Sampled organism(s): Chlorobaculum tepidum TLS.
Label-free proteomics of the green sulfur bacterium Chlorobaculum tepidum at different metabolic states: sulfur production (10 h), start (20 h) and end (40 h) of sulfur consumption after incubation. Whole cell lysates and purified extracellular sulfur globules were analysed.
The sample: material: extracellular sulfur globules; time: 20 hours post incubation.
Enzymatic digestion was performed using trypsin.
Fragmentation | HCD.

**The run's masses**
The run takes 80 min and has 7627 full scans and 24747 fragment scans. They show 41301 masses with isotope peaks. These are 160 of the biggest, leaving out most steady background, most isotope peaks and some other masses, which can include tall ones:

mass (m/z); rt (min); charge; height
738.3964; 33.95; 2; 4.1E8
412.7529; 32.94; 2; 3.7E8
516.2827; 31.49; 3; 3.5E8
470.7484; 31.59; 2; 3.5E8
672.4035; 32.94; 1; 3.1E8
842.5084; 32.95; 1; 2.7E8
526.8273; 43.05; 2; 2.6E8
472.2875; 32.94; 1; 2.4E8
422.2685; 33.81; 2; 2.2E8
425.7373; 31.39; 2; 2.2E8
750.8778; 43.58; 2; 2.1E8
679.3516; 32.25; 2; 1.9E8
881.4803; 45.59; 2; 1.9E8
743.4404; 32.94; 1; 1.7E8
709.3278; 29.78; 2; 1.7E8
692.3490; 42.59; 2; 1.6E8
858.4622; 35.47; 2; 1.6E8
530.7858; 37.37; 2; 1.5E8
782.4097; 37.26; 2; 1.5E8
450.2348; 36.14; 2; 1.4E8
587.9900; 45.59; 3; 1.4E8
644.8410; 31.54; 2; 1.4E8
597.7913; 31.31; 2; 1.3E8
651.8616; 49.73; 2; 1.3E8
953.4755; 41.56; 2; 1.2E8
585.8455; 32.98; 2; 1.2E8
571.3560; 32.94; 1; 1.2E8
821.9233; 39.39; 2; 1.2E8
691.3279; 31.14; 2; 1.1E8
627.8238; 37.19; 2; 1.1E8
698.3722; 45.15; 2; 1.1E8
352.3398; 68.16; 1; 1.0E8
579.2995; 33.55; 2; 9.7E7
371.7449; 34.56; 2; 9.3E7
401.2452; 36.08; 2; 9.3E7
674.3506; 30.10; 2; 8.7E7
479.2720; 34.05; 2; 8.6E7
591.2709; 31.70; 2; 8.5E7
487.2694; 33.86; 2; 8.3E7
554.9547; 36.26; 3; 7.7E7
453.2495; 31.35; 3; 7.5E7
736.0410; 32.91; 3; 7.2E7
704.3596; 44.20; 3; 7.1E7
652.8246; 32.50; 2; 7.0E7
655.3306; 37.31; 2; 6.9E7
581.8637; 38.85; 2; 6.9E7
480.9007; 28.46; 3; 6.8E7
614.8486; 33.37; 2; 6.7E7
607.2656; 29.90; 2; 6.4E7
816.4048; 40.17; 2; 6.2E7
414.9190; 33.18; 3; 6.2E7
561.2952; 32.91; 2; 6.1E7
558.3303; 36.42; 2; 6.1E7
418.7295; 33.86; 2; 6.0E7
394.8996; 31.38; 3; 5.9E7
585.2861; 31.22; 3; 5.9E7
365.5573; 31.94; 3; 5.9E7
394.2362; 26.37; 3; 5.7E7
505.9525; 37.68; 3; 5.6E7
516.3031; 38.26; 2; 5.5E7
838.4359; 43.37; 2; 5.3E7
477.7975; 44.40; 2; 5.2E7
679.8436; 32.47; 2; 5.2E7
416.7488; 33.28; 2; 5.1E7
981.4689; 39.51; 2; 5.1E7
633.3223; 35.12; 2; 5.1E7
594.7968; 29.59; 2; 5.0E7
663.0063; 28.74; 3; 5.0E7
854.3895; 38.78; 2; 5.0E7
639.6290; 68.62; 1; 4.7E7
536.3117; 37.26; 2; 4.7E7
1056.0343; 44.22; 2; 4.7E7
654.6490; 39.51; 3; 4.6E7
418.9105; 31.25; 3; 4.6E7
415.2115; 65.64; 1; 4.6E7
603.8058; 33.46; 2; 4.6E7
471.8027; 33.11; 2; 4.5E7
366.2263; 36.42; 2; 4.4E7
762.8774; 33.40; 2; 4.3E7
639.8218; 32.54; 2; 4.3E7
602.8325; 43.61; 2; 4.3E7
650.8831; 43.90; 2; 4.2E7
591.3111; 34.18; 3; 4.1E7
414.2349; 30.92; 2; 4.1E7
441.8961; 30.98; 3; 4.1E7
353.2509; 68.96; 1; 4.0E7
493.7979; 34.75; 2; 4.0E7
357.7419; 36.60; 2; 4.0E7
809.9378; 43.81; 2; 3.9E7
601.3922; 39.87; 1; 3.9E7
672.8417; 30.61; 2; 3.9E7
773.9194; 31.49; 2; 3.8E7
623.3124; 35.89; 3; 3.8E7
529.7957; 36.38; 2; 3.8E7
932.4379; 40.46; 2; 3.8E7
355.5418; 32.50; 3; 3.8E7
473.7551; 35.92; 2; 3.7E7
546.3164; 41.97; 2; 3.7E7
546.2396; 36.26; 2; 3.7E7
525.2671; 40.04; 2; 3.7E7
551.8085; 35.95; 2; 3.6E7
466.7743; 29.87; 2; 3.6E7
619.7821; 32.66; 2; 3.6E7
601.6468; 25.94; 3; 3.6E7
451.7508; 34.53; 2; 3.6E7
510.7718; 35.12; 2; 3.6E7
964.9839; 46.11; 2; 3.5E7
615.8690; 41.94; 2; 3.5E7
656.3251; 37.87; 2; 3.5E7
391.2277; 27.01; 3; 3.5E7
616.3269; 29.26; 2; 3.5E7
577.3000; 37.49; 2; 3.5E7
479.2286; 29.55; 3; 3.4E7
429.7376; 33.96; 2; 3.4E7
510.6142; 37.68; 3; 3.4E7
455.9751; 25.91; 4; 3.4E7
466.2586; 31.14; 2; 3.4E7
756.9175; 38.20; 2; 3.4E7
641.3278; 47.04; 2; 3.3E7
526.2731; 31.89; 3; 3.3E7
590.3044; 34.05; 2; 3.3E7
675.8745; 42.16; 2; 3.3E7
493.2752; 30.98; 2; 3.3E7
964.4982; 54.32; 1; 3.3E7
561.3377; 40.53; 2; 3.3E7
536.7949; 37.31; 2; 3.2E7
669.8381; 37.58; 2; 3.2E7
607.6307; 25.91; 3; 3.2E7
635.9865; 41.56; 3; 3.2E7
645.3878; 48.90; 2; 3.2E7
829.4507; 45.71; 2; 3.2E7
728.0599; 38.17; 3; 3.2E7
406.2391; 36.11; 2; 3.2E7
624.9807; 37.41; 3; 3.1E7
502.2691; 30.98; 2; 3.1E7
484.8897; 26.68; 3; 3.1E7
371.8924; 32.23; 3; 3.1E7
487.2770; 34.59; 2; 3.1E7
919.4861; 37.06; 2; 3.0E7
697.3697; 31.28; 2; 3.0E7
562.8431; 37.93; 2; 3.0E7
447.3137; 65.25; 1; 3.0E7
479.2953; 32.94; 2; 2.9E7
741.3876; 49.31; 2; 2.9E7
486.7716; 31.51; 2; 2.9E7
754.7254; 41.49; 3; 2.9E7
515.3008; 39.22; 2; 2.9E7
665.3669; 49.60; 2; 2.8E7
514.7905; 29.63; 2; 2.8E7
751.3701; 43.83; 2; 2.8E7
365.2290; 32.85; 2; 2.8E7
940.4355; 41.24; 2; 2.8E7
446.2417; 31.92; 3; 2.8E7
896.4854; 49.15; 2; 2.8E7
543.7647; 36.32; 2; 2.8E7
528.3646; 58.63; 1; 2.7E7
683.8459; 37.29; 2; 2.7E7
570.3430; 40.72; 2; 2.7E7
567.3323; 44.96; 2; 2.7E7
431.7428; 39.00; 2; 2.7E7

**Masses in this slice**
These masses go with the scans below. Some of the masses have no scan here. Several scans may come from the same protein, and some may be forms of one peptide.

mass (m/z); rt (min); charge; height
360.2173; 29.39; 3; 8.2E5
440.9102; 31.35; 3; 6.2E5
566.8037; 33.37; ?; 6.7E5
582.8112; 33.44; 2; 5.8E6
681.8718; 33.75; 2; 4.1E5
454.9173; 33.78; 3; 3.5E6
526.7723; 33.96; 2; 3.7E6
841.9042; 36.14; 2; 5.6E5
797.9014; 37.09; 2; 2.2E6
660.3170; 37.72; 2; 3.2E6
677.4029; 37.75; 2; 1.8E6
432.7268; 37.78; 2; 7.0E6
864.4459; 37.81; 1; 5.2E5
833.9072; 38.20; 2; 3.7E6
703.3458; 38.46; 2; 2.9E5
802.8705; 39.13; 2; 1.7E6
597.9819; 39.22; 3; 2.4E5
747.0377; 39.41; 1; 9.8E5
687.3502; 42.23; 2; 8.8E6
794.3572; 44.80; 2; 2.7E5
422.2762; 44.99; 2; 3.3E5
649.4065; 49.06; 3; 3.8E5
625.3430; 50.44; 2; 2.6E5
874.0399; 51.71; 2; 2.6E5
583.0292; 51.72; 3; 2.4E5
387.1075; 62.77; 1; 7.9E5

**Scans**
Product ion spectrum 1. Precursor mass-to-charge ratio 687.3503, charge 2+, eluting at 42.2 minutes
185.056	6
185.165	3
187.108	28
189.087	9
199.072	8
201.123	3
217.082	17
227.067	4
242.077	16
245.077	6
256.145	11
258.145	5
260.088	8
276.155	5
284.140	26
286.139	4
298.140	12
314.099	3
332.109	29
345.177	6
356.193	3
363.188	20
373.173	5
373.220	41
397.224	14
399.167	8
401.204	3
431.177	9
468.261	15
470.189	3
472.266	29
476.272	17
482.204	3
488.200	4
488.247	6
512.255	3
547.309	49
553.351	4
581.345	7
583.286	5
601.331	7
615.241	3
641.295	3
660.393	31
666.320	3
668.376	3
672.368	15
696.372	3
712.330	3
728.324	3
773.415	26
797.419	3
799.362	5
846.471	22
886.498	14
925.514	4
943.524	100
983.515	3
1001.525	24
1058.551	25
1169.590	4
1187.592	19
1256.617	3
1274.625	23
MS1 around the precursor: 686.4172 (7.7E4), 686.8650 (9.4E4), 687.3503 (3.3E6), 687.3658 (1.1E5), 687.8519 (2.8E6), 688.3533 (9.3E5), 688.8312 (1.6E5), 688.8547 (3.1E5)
ID: VSEDPWIALSEK [99%]
Labelled peaks:
- b2, 187.108
- SE-CO internal, 189.087
- SE-H2O internal, 199.072
- LS internal, 201.123
- SE internal, 217.082
- ED-H2O internal, 227.067
- ED internal, 245.077
- PW-CO internal, 256.145
- y2-H2O, 258.145
- y2, 276.155
- PW internal, 284.140
- b3-H2O, 298.140
- SED-H2O internal, 314.099
- SED internal, 332.109
- y3-H2O, 345.177
- y3, 363.188
- PWI internal, 397.224
- DPW internal, 399.167
- ALSE internal, 401.204
- b4, 431.177
- PWIA internal, 468.261
- y8(2+), 472.266
- y4, 476.272
- DPWI internal, 512.255
- y5, 547.309
- PWIAL internal, 581.345
- y6, 660.393
- PWIALS internal, 668.376
- y7, 846.471
- y8-H2O, 925.514
- y8, 943.524
- y9, 1058.551
- y10-H2O, 1169.590
- y10, 1187.592
- y11-H2O, 1256.617
- y11, 1274.625

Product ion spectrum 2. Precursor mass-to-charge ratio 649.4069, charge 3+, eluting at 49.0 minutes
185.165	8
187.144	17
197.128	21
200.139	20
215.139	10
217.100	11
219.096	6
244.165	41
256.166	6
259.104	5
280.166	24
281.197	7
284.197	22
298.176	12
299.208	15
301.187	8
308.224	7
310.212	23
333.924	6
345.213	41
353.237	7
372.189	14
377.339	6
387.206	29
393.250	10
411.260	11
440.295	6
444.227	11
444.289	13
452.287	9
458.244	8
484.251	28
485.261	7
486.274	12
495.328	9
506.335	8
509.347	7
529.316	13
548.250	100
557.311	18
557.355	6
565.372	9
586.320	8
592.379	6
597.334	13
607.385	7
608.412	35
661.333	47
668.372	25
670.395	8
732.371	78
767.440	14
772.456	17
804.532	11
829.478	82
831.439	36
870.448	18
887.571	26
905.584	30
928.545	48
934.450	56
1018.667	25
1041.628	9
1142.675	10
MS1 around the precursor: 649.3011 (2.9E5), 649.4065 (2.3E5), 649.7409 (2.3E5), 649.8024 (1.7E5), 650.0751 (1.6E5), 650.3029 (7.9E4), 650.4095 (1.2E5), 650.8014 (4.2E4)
ID: AKVPVLPVTIVGSNLITPK [99%]
Labelled peaks:
- b2, 200.139
- y2, 244.165
- GSN internal, 259.104
- PVT-H2O internal, 280.166
- b3-H2O, 281.197
- PVT internal, 298.176
- b3, 299.208
- PVL internal, 310.212
- y3, 345.213
- b7(2+), 353.237
- GSNL internal, 372.189
- LPVT internal, 411.260
- b9-H2O(2+), 444.289
- b5, 495.328
- PVLPV internal, 506.335
- PVLPVT internal, 607.385
- b6, 608.412
- y7, 772.456
- b8, 804.532
- y8, 829.478
- b9-H2O, 887.571
- b9, 905.584
- y9, 928.545
- b10, 1018.667
- y10, 1041.628
- y11, 1142.675

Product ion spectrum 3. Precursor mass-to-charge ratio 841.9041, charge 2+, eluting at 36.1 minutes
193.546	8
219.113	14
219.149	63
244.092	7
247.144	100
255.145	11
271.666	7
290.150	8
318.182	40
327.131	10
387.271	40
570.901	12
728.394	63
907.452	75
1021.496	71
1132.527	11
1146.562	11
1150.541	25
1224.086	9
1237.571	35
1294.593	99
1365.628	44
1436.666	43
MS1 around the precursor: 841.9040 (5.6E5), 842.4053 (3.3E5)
ID: no reliable match

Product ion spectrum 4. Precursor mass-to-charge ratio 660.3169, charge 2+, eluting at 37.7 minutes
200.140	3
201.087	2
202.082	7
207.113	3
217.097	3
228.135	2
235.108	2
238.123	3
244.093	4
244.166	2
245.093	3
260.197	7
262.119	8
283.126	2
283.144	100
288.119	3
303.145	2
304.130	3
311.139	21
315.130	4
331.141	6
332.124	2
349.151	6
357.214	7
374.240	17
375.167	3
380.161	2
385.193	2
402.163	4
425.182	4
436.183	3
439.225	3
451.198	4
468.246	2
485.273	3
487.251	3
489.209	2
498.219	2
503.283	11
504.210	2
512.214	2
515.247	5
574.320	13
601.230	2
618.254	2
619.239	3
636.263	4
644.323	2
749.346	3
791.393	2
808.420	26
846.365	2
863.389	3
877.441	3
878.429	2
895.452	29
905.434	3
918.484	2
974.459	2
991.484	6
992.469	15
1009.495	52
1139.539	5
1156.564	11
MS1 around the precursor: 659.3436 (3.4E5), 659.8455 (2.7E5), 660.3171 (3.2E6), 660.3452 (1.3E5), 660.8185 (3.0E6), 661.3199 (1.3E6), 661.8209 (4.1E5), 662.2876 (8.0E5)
ID: YFNSFSAENLK [99%]
Labelled peaks:
- NL-CO internal, 200.140
- AE internal, 201.087
- NS internal, 202.082
- SF-CO internal, 207.113
- SF-H2O internal, 217.097
- NL internal, 228.135
- SF internal, 235.108
- EN internal, 244.093
- y2, 260.197
- FN internal, 262.119
- a2, 283.144
- SAE internal, 288.119
- b2, 311.139
- AEN internal, 315.130
- FNS-H2O internal, 331.141
- FNS internal, 349.151
- y3-NH3, 357.214
- y3, 374.240
- SAEN internal, 402.163
- b3, 425.182
- NSFS internal, 436.183
- y8-H2O(2+), 439.225
- y4-H2O, 485.273
- y4, 503.283
- b4, 512.214
- y5, 574.320
- y6-NH3, 644.323
- y7-NH3, 791.393
- y7, 808.420
- y8-H2O, 877.441
- y8-NH3, 878.429
- y8, 895.452
- y9-H2O, 991.484
- y9-NH3, 992.469
- y9, 1009.495
- y10-NH3, 1139.539
- y10, 1156.564

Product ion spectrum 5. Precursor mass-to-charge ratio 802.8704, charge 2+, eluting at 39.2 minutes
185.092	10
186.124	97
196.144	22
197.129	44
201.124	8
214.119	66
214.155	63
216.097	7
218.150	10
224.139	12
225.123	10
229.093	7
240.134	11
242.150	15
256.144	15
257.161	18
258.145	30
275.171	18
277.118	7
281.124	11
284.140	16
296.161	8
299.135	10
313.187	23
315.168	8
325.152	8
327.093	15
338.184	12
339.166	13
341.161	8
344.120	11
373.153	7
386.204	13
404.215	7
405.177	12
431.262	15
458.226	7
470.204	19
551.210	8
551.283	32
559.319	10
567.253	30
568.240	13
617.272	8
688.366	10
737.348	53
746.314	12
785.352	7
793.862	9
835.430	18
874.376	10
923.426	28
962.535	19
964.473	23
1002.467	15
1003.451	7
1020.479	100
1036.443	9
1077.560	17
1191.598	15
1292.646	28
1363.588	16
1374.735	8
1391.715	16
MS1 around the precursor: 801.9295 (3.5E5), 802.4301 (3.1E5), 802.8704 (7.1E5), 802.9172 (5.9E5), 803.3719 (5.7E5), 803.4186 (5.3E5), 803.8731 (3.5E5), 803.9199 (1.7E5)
ID: QINNDPWGEFEQK [99%]
Labelled peaks:
- a2, 214.155
- b2-H2O, 224.139
- b2-NH3, 225.123
- NN internal, 229.093
- b2, 242.150
- PW-CO internal, 256.144
- y2-H2O, 257.161
- y2-NH3, 258.145
- y2, 275.171
- EF internal, 277.118
- PW internal, 284.140
- b3-H2O, 338.184
- b3-NH3, 339.166
- PWG internal, 341.161
- NND internal, 344.120
- WGE internal, 373.153
- y3-H2O, 386.204
- y3, 404.215
- FEQ internal, 405.177
- PWGE internal, 470.204
- y4, 551.283
- b5-H2O, 567.253
- b5-NH3, 568.240
- PWGEF internal, 617.272
- y6, 737.348
- PWGEFE internal, 746.314
- precursor-H2O(2+), 793.862
- y7, 923.426
- y8-H2O, 1002.467
- y8-NH3, 1003.451
- y8, 1020.479
- b9-H2O, 1036.443
- y11, 1363.588

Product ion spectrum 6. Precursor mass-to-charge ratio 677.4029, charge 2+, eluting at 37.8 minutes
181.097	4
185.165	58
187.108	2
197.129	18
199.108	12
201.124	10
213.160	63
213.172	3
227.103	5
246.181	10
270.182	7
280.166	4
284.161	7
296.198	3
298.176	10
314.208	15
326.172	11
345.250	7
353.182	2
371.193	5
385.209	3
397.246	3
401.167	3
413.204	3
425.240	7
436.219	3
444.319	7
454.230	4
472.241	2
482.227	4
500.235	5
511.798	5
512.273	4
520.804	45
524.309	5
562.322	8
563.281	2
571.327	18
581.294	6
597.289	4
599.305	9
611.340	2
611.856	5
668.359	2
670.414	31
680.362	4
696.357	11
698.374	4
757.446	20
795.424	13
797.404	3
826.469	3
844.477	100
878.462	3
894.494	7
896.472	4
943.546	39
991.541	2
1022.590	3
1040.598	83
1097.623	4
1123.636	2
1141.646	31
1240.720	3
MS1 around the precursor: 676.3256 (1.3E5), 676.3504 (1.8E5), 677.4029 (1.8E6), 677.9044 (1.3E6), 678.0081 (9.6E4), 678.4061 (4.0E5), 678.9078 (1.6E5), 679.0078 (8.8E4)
ID: IVTPVSSPEVVVK [99%]
Labelled peaks:
- TP-H2O internal, 181.097
- a2, 185.165
- VS internal, 187.108
- PV internal, 197.129
- TP internal, 199.108
- VT internal, 201.124
- b2, 213.160
- PE internal, 227.103
- y2, 246.181
- VTP-H2O internal, 280.166
- PVS internal, 284.161
- b3-H2O, 296.198
- VTP internal, 298.176
- b3, 314.208
- PEV internal, 326.172
- y3, 345.250
- PVSS internal, 371.193
- TPVS internal, 385.209
- VTPV internal, 397.246
- SSPE internal, 401.167
- SPEV internal, 413.204
- PEVV internal, 425.240
- y4, 444.319
- y10-H2O(2+), 511.798
- y10(2+), 520.804
- PEVVV internal, 524.309
- y11-H2O(2+), 562.322
- y11(2+), 571.327
- PVSSPE internal, 597.289
- y12-H2O(2+), 611.856
- y6, 670.414
- y7, 757.446
- y8-H2O, 826.469
- y8, 844.477
- y9, 943.546
- b10-H2O, 991.541
- y10-H2O, 1022.590
- y10, 1040.598
- y11-H2O, 1123.636
- y11, 1141.646
- y12, 1240.720

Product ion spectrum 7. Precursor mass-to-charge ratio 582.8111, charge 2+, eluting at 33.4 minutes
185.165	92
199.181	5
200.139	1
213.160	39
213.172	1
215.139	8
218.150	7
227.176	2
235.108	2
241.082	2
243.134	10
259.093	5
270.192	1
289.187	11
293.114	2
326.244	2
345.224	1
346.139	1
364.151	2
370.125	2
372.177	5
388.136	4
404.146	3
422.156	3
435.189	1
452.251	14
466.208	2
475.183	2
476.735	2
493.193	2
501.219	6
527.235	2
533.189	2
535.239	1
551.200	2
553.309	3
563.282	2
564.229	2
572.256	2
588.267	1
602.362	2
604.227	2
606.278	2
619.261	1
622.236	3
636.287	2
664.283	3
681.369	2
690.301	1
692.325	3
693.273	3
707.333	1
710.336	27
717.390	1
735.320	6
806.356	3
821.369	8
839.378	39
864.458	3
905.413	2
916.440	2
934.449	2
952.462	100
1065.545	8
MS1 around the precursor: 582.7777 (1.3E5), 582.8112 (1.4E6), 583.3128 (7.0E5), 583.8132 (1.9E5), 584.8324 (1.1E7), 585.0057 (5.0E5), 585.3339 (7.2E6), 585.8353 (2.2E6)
ID: VILEEEYAAK [99%]
Labelled peaks:
- a2, 185.165
- IL-CO internal, 199.181
- y2-H2O, 200.139
- b2, 213.160
- LE-CO internal, 215.139
- y2, 218.150
- IL internal, 227.176
- YA internal, 235.108
- EE-H2O internal, 241.082
- LE internal, 243.134
- EE internal, 259.093
- y3, 289.187
- EY internal, 293.114
- b3, 326.244
- EYA-H2O internal, 346.139
- EYA internal, 364.151
- EEE-H2O internal, 370.125
- LEE internal, 372.177
- EEE internal, 388.136
- EEY-H2O internal, 404.146
- EEY internal, 422.156
- EYAA internal, 435.189
- y4, 452.251
- y8(2+), 476.735
- EEYA internal, 493.193
- LEEE internal, 501.219
- EEEY internal, 551.200
- y5-H2O, 563.282
- y6-H2O, 692.325
- y6, 710.336
- y7-H2O, 821.369
- y7, 839.378
- y8-H2O, 934.449
- y8, 952.462
- y9, 1065.545

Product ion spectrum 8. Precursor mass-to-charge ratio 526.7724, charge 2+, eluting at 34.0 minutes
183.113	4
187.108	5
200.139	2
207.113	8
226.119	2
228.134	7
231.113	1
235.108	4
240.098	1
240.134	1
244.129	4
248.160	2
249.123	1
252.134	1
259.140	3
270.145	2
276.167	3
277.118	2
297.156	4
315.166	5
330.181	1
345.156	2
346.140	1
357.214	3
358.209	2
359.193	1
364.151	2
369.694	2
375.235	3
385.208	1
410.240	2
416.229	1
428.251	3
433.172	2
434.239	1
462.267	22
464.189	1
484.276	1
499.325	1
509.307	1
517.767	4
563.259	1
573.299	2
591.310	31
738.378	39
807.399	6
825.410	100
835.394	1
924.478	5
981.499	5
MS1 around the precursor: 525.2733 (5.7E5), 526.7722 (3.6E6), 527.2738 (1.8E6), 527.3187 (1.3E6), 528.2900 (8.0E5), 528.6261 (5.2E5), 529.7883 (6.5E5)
ID: AGVSFESVTR [99%]
Labelled peaks:
- VS internal, 187.108
- a3, 200.139
- SF-CO internal, 207.113
- GVS-H2O internal, 226.119
- b3, 228.134
- SF internal, 235.108
- GVS internal, 244.129
- FE-CO internal, 249.123
- y2-NH3, 259.140
- y2, 276.167
- FE internal, 277.118
- b4-H2O, 297.156
- b4, 315.166
- SFE-H2O internal, 346.140
- y3-NH3, 358.209
- SFE internal, 364.151
- y6(2+), 369.694
- y3, 375.235
- y4, 462.267
- precursor-H2O(2+), 517.767
- y5-H2O, 573.299
- y5, 591.310
- y6, 738.378
- y7-H2O, 807.399
- y7, 825.410
- y8, 924.478
- y9, 981.499

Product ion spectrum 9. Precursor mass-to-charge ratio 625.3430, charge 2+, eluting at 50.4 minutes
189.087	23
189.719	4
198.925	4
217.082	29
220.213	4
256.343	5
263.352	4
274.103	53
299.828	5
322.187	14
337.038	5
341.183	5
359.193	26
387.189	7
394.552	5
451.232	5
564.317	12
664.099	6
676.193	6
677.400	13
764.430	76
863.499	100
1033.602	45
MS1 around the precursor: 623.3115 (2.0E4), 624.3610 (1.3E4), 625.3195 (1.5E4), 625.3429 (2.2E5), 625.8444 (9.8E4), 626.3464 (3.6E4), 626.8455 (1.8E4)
ID: SEGIVSLLEFR [99%]
Labelled peaks:
- a2, 189.087
- b2, 217.082
- b3, 274.103
- y2, 322.187
- a4, 359.193
- b4, 387.189
- y3, 451.232
- y4, 564.317
- y5, 677.400
- y6, 764.430
- y7, 863.499
- y9, 1033.602

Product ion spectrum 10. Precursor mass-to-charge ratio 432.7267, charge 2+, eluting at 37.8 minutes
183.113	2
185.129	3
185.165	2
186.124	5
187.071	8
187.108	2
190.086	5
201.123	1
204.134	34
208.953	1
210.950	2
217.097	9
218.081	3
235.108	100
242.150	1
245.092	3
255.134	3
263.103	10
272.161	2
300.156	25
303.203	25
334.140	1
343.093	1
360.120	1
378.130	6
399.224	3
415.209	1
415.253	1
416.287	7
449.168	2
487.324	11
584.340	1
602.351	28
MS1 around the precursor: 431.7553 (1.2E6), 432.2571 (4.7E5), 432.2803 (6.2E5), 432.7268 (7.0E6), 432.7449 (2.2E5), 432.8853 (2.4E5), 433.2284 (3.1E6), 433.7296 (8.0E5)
ID: DFDALVGK [99%]
Labelled peaks:
- AL internal, 185.129
- y2-H2O, 186.124
- DA internal, 187.071
- y2-NH3, 187.108
- y2, 204.134
- a2, 235.108
- b2-H2O, 245.092
- b2, 263.103
- DAL internal, 300.156
- y3, 303.203
- FDA internal, 334.140
- b3-H2O, 360.120
- b3, 378.130
- DALV internal, 399.224
- y4, 416.287
- b4, 449.168
- y5, 487.324
- y6-H2O, 584.340
- y6, 602.351

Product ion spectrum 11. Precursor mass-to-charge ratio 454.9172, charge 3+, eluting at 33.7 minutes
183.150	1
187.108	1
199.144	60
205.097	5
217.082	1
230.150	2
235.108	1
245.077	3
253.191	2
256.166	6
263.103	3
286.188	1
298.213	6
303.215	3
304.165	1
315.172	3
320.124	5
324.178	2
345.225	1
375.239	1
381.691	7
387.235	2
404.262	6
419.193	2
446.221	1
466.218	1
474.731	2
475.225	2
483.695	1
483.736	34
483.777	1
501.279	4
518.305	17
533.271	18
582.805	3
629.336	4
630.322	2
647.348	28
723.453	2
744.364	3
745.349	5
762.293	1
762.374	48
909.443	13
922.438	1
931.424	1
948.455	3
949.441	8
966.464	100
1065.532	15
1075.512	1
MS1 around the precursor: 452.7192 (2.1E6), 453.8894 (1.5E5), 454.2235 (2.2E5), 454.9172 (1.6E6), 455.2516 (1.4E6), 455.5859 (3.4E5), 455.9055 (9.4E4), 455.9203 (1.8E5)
ID: VVVVGFDENTKR [99%]
Labelled peaks:
- b2, 199.144
- GF internal, 205.097
- DE-CO internal, 217.082
- TK internal, 230.150
- FD-CO internal, 235.108
- DE internal, 245.077
- VVG internal, 256.166
- FD internal, 263.103
- y2-NH3, 286.188
- b3, 298.213
- y2, 303.215
- VGF internal, 304.165
- y5-H2O(2+), 315.172
- GFD internal, 320.124
- y5(2+), 324.178
- y6(2+), 381.691
- y3-NH3, 387.235
- y3, 404.262
- VGFD internal, 419.193
- y7-H2O(2+), 446.221
- y8-H2O(2+), 474.731
- y8-NH3(2+), 475.225
- y8(2+), 483.736
- y4-NH3, 501.279
- y4, 518.305
- y9(2+), 533.271
- y10(2+), 582.805
- y5-H2O, 629.336
- y5-NH3, 630.322
- y5, 647.348
- y6-H2O, 744.364
- y6-NH3, 745.349
- y6, 762.374
- y7, 909.443
- y8-H2O, 948.455
- y8-NH3, 949.441
- y8, 966.464
- y9, 1065.532

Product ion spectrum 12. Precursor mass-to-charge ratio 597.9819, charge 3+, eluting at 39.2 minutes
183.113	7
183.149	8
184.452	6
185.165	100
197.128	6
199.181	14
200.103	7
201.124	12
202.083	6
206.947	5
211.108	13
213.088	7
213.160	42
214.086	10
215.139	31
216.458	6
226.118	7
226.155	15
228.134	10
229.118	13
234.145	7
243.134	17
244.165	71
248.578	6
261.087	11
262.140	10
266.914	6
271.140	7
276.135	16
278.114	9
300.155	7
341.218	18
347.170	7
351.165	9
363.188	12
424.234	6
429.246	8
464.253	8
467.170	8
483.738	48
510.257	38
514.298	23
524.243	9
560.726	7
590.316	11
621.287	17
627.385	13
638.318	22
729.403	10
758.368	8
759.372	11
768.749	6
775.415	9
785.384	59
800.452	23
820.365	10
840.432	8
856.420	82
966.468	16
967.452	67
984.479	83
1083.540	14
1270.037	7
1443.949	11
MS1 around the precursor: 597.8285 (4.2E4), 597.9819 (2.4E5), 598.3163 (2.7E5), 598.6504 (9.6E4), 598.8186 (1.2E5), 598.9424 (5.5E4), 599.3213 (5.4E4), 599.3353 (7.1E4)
ID: IENDKTGIFM[Oxidation]IGGGVPK [90%]
Labelled peaks:
- a2, 215.139
- y2-H2O, 226.155
- b2, 243.134
- y2, 244.165
- y6, 514.298
- y7, 627.385
- b7, 758.368

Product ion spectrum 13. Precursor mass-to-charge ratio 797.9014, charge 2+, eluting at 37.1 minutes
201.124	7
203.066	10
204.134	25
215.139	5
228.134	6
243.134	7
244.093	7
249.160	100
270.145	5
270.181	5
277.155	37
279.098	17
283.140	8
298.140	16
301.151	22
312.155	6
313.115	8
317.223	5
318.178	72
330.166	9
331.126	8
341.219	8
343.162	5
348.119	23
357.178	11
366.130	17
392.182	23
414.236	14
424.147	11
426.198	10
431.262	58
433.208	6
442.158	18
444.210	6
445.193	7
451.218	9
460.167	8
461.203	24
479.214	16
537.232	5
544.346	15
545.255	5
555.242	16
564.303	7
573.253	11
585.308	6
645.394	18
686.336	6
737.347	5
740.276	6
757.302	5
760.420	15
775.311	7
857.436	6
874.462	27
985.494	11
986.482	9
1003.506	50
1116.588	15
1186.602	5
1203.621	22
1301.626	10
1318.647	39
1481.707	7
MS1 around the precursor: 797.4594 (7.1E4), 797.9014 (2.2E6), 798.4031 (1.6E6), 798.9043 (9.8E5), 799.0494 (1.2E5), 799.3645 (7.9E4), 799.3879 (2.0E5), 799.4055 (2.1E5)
ID: IYDSIENDTIINGK [99%]
Labelled peaks:
- SI internal, 201.124
- DS internal, 203.066
- y2, 204.134
- TI internal, 215.139
- IN internal, 228.134
- IE internal, 243.134
- EN internal, 244.093
- a2, 249.160
- b2, 277.155
- YD internal, 279.098
- y3-NH3, 301.151
- SIE-H2O internal, 312.155
- NDT-H2O internal, 313.115
- y3, 318.178
- SIE internal, 330.166
- NDT internal, 331.126
- IIN internal, 341.219
- YDS-H2O internal, 348.119
- IEN internal, 357.178
- YDS internal, 366.130
- b3, 392.182
- y4-NH3, 414.236
- y4, 431.262
- SIEN internal, 444.210
- DSIE internal, 445.193
- a4, 451.218
- ENDT internal, 460.167
- b4-H2O, 461.203
- b4, 479.214
- y5, 544.346
- y6, 645.394
- y7, 760.420
- y8-NH3, 857.436
- y8, 874.462
- y9-H2O, 985.494
- y9-NH3, 986.482
- y9, 1003.506
- y10, 1116.588
- y11-NH3, 1186.602
- y11, 1203.621
- y12-NH3, 1301.626
- y12, 1318.647
- y13, 1481.707

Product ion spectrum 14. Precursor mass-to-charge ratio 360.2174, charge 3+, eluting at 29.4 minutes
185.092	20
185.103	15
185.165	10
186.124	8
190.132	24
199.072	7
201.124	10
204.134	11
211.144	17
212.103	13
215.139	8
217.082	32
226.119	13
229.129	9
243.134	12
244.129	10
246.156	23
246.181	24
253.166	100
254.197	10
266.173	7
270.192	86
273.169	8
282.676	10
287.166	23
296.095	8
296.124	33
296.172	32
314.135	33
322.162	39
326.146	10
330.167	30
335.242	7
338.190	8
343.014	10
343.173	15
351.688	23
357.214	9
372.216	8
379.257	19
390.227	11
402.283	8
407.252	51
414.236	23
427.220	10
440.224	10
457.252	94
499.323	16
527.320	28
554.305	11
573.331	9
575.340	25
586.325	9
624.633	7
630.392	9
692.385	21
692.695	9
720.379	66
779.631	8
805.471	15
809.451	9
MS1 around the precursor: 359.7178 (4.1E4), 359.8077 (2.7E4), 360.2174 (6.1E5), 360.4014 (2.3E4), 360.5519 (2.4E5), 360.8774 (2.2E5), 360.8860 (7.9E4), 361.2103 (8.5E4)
ID: IRHPSELVK [99%]
Labelled peaks:
- y2, 246.181
- b2-NH3, 253.166
- b2, 270.192
- b5-H2O(2+), 287.166
- PSE-H2O internal, 296.124
- b5(2+), 296.172
- PSE internal, 314.135
- SEL internal, 330.167
- b6-H2O(2+), 351.688
- a3, 379.257
- b3-NH3, 390.227
- b3, 407.252
- PSEL internal, 427.220
- b5-H2O, 573.331
- y5, 575.340
- a6, 692.385
- b6, 720.379
- y7, 809.451

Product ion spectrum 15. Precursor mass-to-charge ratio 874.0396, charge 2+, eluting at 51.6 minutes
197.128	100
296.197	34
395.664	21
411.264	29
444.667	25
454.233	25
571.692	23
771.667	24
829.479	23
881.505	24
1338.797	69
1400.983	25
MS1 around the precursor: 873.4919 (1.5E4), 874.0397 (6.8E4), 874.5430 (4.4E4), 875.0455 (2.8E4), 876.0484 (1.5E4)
ID: VPVLPVTIVGSNLITPK [90%]
Labelled peaks:
- b2, 197.128
- b3, 296.197
- LPVT internal, 411.264
- y8, 829.479
- y13, 1338.797

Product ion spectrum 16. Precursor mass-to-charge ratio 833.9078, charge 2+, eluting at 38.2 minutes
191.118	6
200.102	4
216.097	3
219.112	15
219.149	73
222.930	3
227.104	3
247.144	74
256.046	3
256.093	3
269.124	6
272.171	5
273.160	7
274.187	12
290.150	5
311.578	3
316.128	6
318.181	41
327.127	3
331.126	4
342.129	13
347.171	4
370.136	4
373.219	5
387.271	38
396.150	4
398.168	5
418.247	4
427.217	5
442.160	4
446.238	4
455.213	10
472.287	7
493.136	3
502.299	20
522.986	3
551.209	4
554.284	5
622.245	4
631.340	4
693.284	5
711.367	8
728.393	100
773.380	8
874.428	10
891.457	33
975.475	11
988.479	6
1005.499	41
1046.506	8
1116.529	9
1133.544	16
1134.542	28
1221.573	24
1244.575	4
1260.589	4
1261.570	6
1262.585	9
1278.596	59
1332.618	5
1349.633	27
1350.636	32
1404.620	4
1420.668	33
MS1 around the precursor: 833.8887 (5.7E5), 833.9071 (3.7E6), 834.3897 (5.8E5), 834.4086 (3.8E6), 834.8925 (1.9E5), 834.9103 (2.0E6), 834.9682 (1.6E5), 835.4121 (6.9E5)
ID: VFAAGSENYPEDIVR [99%]
Labelled peaks:
- FA-CO internal, 191.118
- AAG internal, 200.102
- AGS internal, 216.097
- FA internal, 219.112
- a2, 219.149
- PE internal, 227.104
- b2, 247.144
- y2, 274.187
- FAA internal, 290.150
- b3, 318.181
- SEN internal, 331.126
- PED internal, 342.129
- FAAG internal, 347.171
- y3, 387.271
- a5, 418.247
- b5, 446.238
- PEDI internal, 455.213
- y4, 502.299
- PEDIV internal, 554.284
- y5, 631.340
- y6-NH3, 711.367
- y6, 728.393
- y7-NH3, 874.428
- y7, 891.457
- y8-NH3, 988.479
- y8, 1005.499
- y9-H2O, 1116.529
- y9, 1134.542
- y10, 1221.573
- y11-H2O, 1260.589
- y11-NH3, 1261.570
- y11, 1278.596
- y12-NH3, 1332.618
- y12, 1349.633
- y12 isotope, 1350.636
- y13, 1420.668

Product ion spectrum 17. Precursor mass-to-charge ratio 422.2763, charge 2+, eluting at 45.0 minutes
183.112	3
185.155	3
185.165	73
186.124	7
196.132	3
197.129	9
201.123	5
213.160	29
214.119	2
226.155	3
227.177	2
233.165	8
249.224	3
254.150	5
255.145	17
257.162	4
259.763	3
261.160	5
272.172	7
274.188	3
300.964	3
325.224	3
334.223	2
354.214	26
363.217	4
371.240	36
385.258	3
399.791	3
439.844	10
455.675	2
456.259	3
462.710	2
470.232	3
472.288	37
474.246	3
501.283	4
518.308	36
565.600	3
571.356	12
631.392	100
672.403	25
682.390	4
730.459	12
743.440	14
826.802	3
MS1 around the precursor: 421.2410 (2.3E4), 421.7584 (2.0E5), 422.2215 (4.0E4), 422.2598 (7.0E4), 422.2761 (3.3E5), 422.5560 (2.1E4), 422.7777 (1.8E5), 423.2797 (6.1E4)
ID: LVLFPVR [99%]
Labelled peaks:
- a2, 185.165
- PV internal, 197.129
- b2, 213.160
- LF-CO internal, 233.165
- y2-NH3, 257.162
- LF internal, 261.160
- y2, 274.188
- y3-NH3, 354.214
- y3, 371.240
- y4-NH3, 501.283
- y4, 518.308
- y5, 631.392
- y6, 730.459

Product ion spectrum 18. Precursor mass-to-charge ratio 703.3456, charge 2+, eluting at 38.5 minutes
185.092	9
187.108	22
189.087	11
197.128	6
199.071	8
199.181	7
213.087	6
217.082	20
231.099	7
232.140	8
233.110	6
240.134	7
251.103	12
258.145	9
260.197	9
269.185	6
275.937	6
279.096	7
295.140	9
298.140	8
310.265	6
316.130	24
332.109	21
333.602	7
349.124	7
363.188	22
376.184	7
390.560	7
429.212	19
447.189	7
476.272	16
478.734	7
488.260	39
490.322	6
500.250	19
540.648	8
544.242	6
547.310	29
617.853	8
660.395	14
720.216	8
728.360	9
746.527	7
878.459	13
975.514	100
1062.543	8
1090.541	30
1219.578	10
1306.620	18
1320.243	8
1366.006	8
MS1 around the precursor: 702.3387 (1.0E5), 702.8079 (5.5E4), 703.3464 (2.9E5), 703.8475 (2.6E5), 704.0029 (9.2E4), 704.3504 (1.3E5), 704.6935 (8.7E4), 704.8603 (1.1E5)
Compared with scan 1, this peptide measures about 31.99 Da heavier. Shared peaks include that scan's b2, y3, y4, y5 and y6. Shifted by that mass, divided by the ion's charge: scan 1's y7 to 878.459, y8 to 975.514, y8(2+) to 488.260, y9 to 1090.541, y10 to 1219.578.
ID: VSEDPW[Dioxidation]IALSEK [90%]
Labelled peaks:
- DP-CO internal, 185.092
- b2, 187.108
- SE-CO internal, 189.087
- SE-H2O internal, 199.071
- DP internal, 213.087
- SE internal, 217.082
- y2-H2O, 258.145
- b3-H2O, 298.140
- PW[Dioxidation] internal, 316.130
- SED internal, 332.109
- y3, 363.188
- PW[Dioxidation]I internal, 429.212
- y4, 476.272
- y8(2+), 488.260
- PW[Dioxidation]IA internal, 500.250
- DPW[Dioxidation]I internal, 544.242
- y5, 547.310
- y6, 660.395
- y7, 878.459
- y8, 975.514
- y9, 1090.541
- y10, 1219.578
- y11, 1306.620

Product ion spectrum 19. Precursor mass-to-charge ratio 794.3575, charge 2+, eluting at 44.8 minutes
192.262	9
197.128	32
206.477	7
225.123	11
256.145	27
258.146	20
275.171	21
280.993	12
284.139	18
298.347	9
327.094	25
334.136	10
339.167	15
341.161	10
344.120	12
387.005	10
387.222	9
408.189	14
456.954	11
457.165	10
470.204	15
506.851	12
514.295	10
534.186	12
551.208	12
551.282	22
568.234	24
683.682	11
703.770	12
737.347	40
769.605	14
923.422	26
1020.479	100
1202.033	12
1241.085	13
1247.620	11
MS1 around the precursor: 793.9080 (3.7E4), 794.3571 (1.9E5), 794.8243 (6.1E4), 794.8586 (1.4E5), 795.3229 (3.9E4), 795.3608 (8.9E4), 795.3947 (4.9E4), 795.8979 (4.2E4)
Against scan 5, this peptide measures about 17.03 Da lighter. The peaks in common include scan 5's y2, y4, y6, y7 and y8. Shifted by that mass: that scan's b2 to 225.123.
ID: [Gln->pyro-Glu]-QINNDPWGEFEQK [99%]
Labelled peaks:
- a2, 197.128
- b2, 225.123
- PW-CO internal, 256.145
- y2-NH3, 258.146
- y2, 275.171
- PW internal, 284.139
- b3, 339.167
- PWG internal, 341.161
- NND internal, 344.120
- PWGE internal, 470.204
- b5-NH3, 551.208
- y4, 551.282
- b5, 568.234
- y6, 737.347
- y7, 923.422
- y8, 1020.479

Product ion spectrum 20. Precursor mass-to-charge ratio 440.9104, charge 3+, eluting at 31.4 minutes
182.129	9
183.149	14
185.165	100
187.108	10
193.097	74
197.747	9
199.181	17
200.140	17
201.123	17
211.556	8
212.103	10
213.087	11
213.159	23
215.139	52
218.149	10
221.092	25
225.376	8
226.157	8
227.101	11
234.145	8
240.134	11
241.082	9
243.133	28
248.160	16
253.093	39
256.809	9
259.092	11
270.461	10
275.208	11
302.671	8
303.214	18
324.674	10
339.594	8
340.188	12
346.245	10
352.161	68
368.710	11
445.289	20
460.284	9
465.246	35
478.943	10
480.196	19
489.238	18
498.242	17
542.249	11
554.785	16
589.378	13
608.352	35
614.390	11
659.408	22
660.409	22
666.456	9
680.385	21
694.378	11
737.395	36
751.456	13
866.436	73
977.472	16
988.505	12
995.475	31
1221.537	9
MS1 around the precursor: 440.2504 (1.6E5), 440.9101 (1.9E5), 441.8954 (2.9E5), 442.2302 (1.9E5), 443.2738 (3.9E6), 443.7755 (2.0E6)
Against scan 7, this peptide measures about 156.10 Da heavier. The peaks in common include that scan's b2. Shifted by that mass, divided by the ion's charge: scan 7's y3 to 445.289 (y4 here), y4 to 608.352 (y5 here), y6 to 866.436 (y7 here), y7 to 995.475 (y8 here), y8(2+) to 554.785 (y9(2+) here).
ID: VILEEEYAAKR [99%]
Labelled peaks:
- a2, 185.165
- b2, 213.159
- y2, 303.214
- y4, 445.289
- y8-H2O(2+), 489.238
- y8(2+), 498.242
- y9(2+), 554.785
- y5, 608.352
- y6, 737.395
- y7, 866.436
- y8-H2O, 977.472
- y8, 995.475

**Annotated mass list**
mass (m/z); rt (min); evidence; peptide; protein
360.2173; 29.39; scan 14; IRHPSELVK; rpsA
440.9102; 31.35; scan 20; VILEEEYAAKR; rpsA
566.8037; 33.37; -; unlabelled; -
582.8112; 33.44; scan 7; VILEEEYAAK; rpsA
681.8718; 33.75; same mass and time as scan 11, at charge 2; VVVVGFDENTKR; rpsA
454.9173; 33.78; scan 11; VVVVGFDENTKR; rpsA
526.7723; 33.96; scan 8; AGVSFESVTR; mpl
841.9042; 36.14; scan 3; unlabelled; -
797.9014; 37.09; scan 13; IYDSIENDTIINGK; rpsA
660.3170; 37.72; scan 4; YFNSFSAENLK; mpl
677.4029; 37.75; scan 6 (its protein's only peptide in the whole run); IVTPVSSPEVVVK; Oxidoreductase, short-chain dehydrogenase/reductase family (Q8KG22) (rests on one peptide)
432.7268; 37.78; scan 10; DFDALVGK; rpsA
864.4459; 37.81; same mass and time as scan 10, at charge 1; DFDALVGK; rpsA
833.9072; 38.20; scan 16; VFAAGSENYPEDIVR; mpl
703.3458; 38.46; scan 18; VSEDPW[Dioxidation]IALSEK; rpsA
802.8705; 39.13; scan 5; QINNDPWGEFEQK; rpsA
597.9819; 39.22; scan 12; IENDKTGIFM[Oxidation]IGGGVPK; CT0011
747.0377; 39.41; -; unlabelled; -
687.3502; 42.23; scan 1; VSEDPWIALSEK; rpsA
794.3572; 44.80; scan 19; [Gln->pyro-Glu]-QINNDPWGEFEQK; rpsA
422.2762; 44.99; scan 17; LVLFPVR; murG
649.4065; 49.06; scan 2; AKVPVLPVTIVGSNLITPK; plsC
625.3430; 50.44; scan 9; SEGIVSLLEFR; rpsA
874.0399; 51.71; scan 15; VPVLPVTIVGSNLITPK; plsC
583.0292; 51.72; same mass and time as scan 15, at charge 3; VPVLPVTIVGSNLITPK; plsC
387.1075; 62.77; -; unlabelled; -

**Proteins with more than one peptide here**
- Scans 1, 5, 7, 9, 10, 11, 13, 14, 18, 19 and 20: 9 peptides of 30S ribosomal protein S1 (rpsA, Q8KFN4). These scans cover residues 38-48, 89-102, 134-141, 163-173, 234-245, 340-351, 393-401 and 426-438 of its 550 residues.
- Scans 2 and 15: 2 peptides of 1-acyl-sn-glycerol-3-phosphate acyltransferase (plsC, Q8KAW5). These scans cover residues 171-189 of its 232 residues.
- Scans 4, 8 and 16: 3 peptides of UDP-N-acetylmuramate:L-alanyl-gamma-D-glutamyl-meso-diaminopimelate ligase (mpl, Q8KCE3). These scans cover residues 50-60, 302-311 and 425-439 of its 474 residues.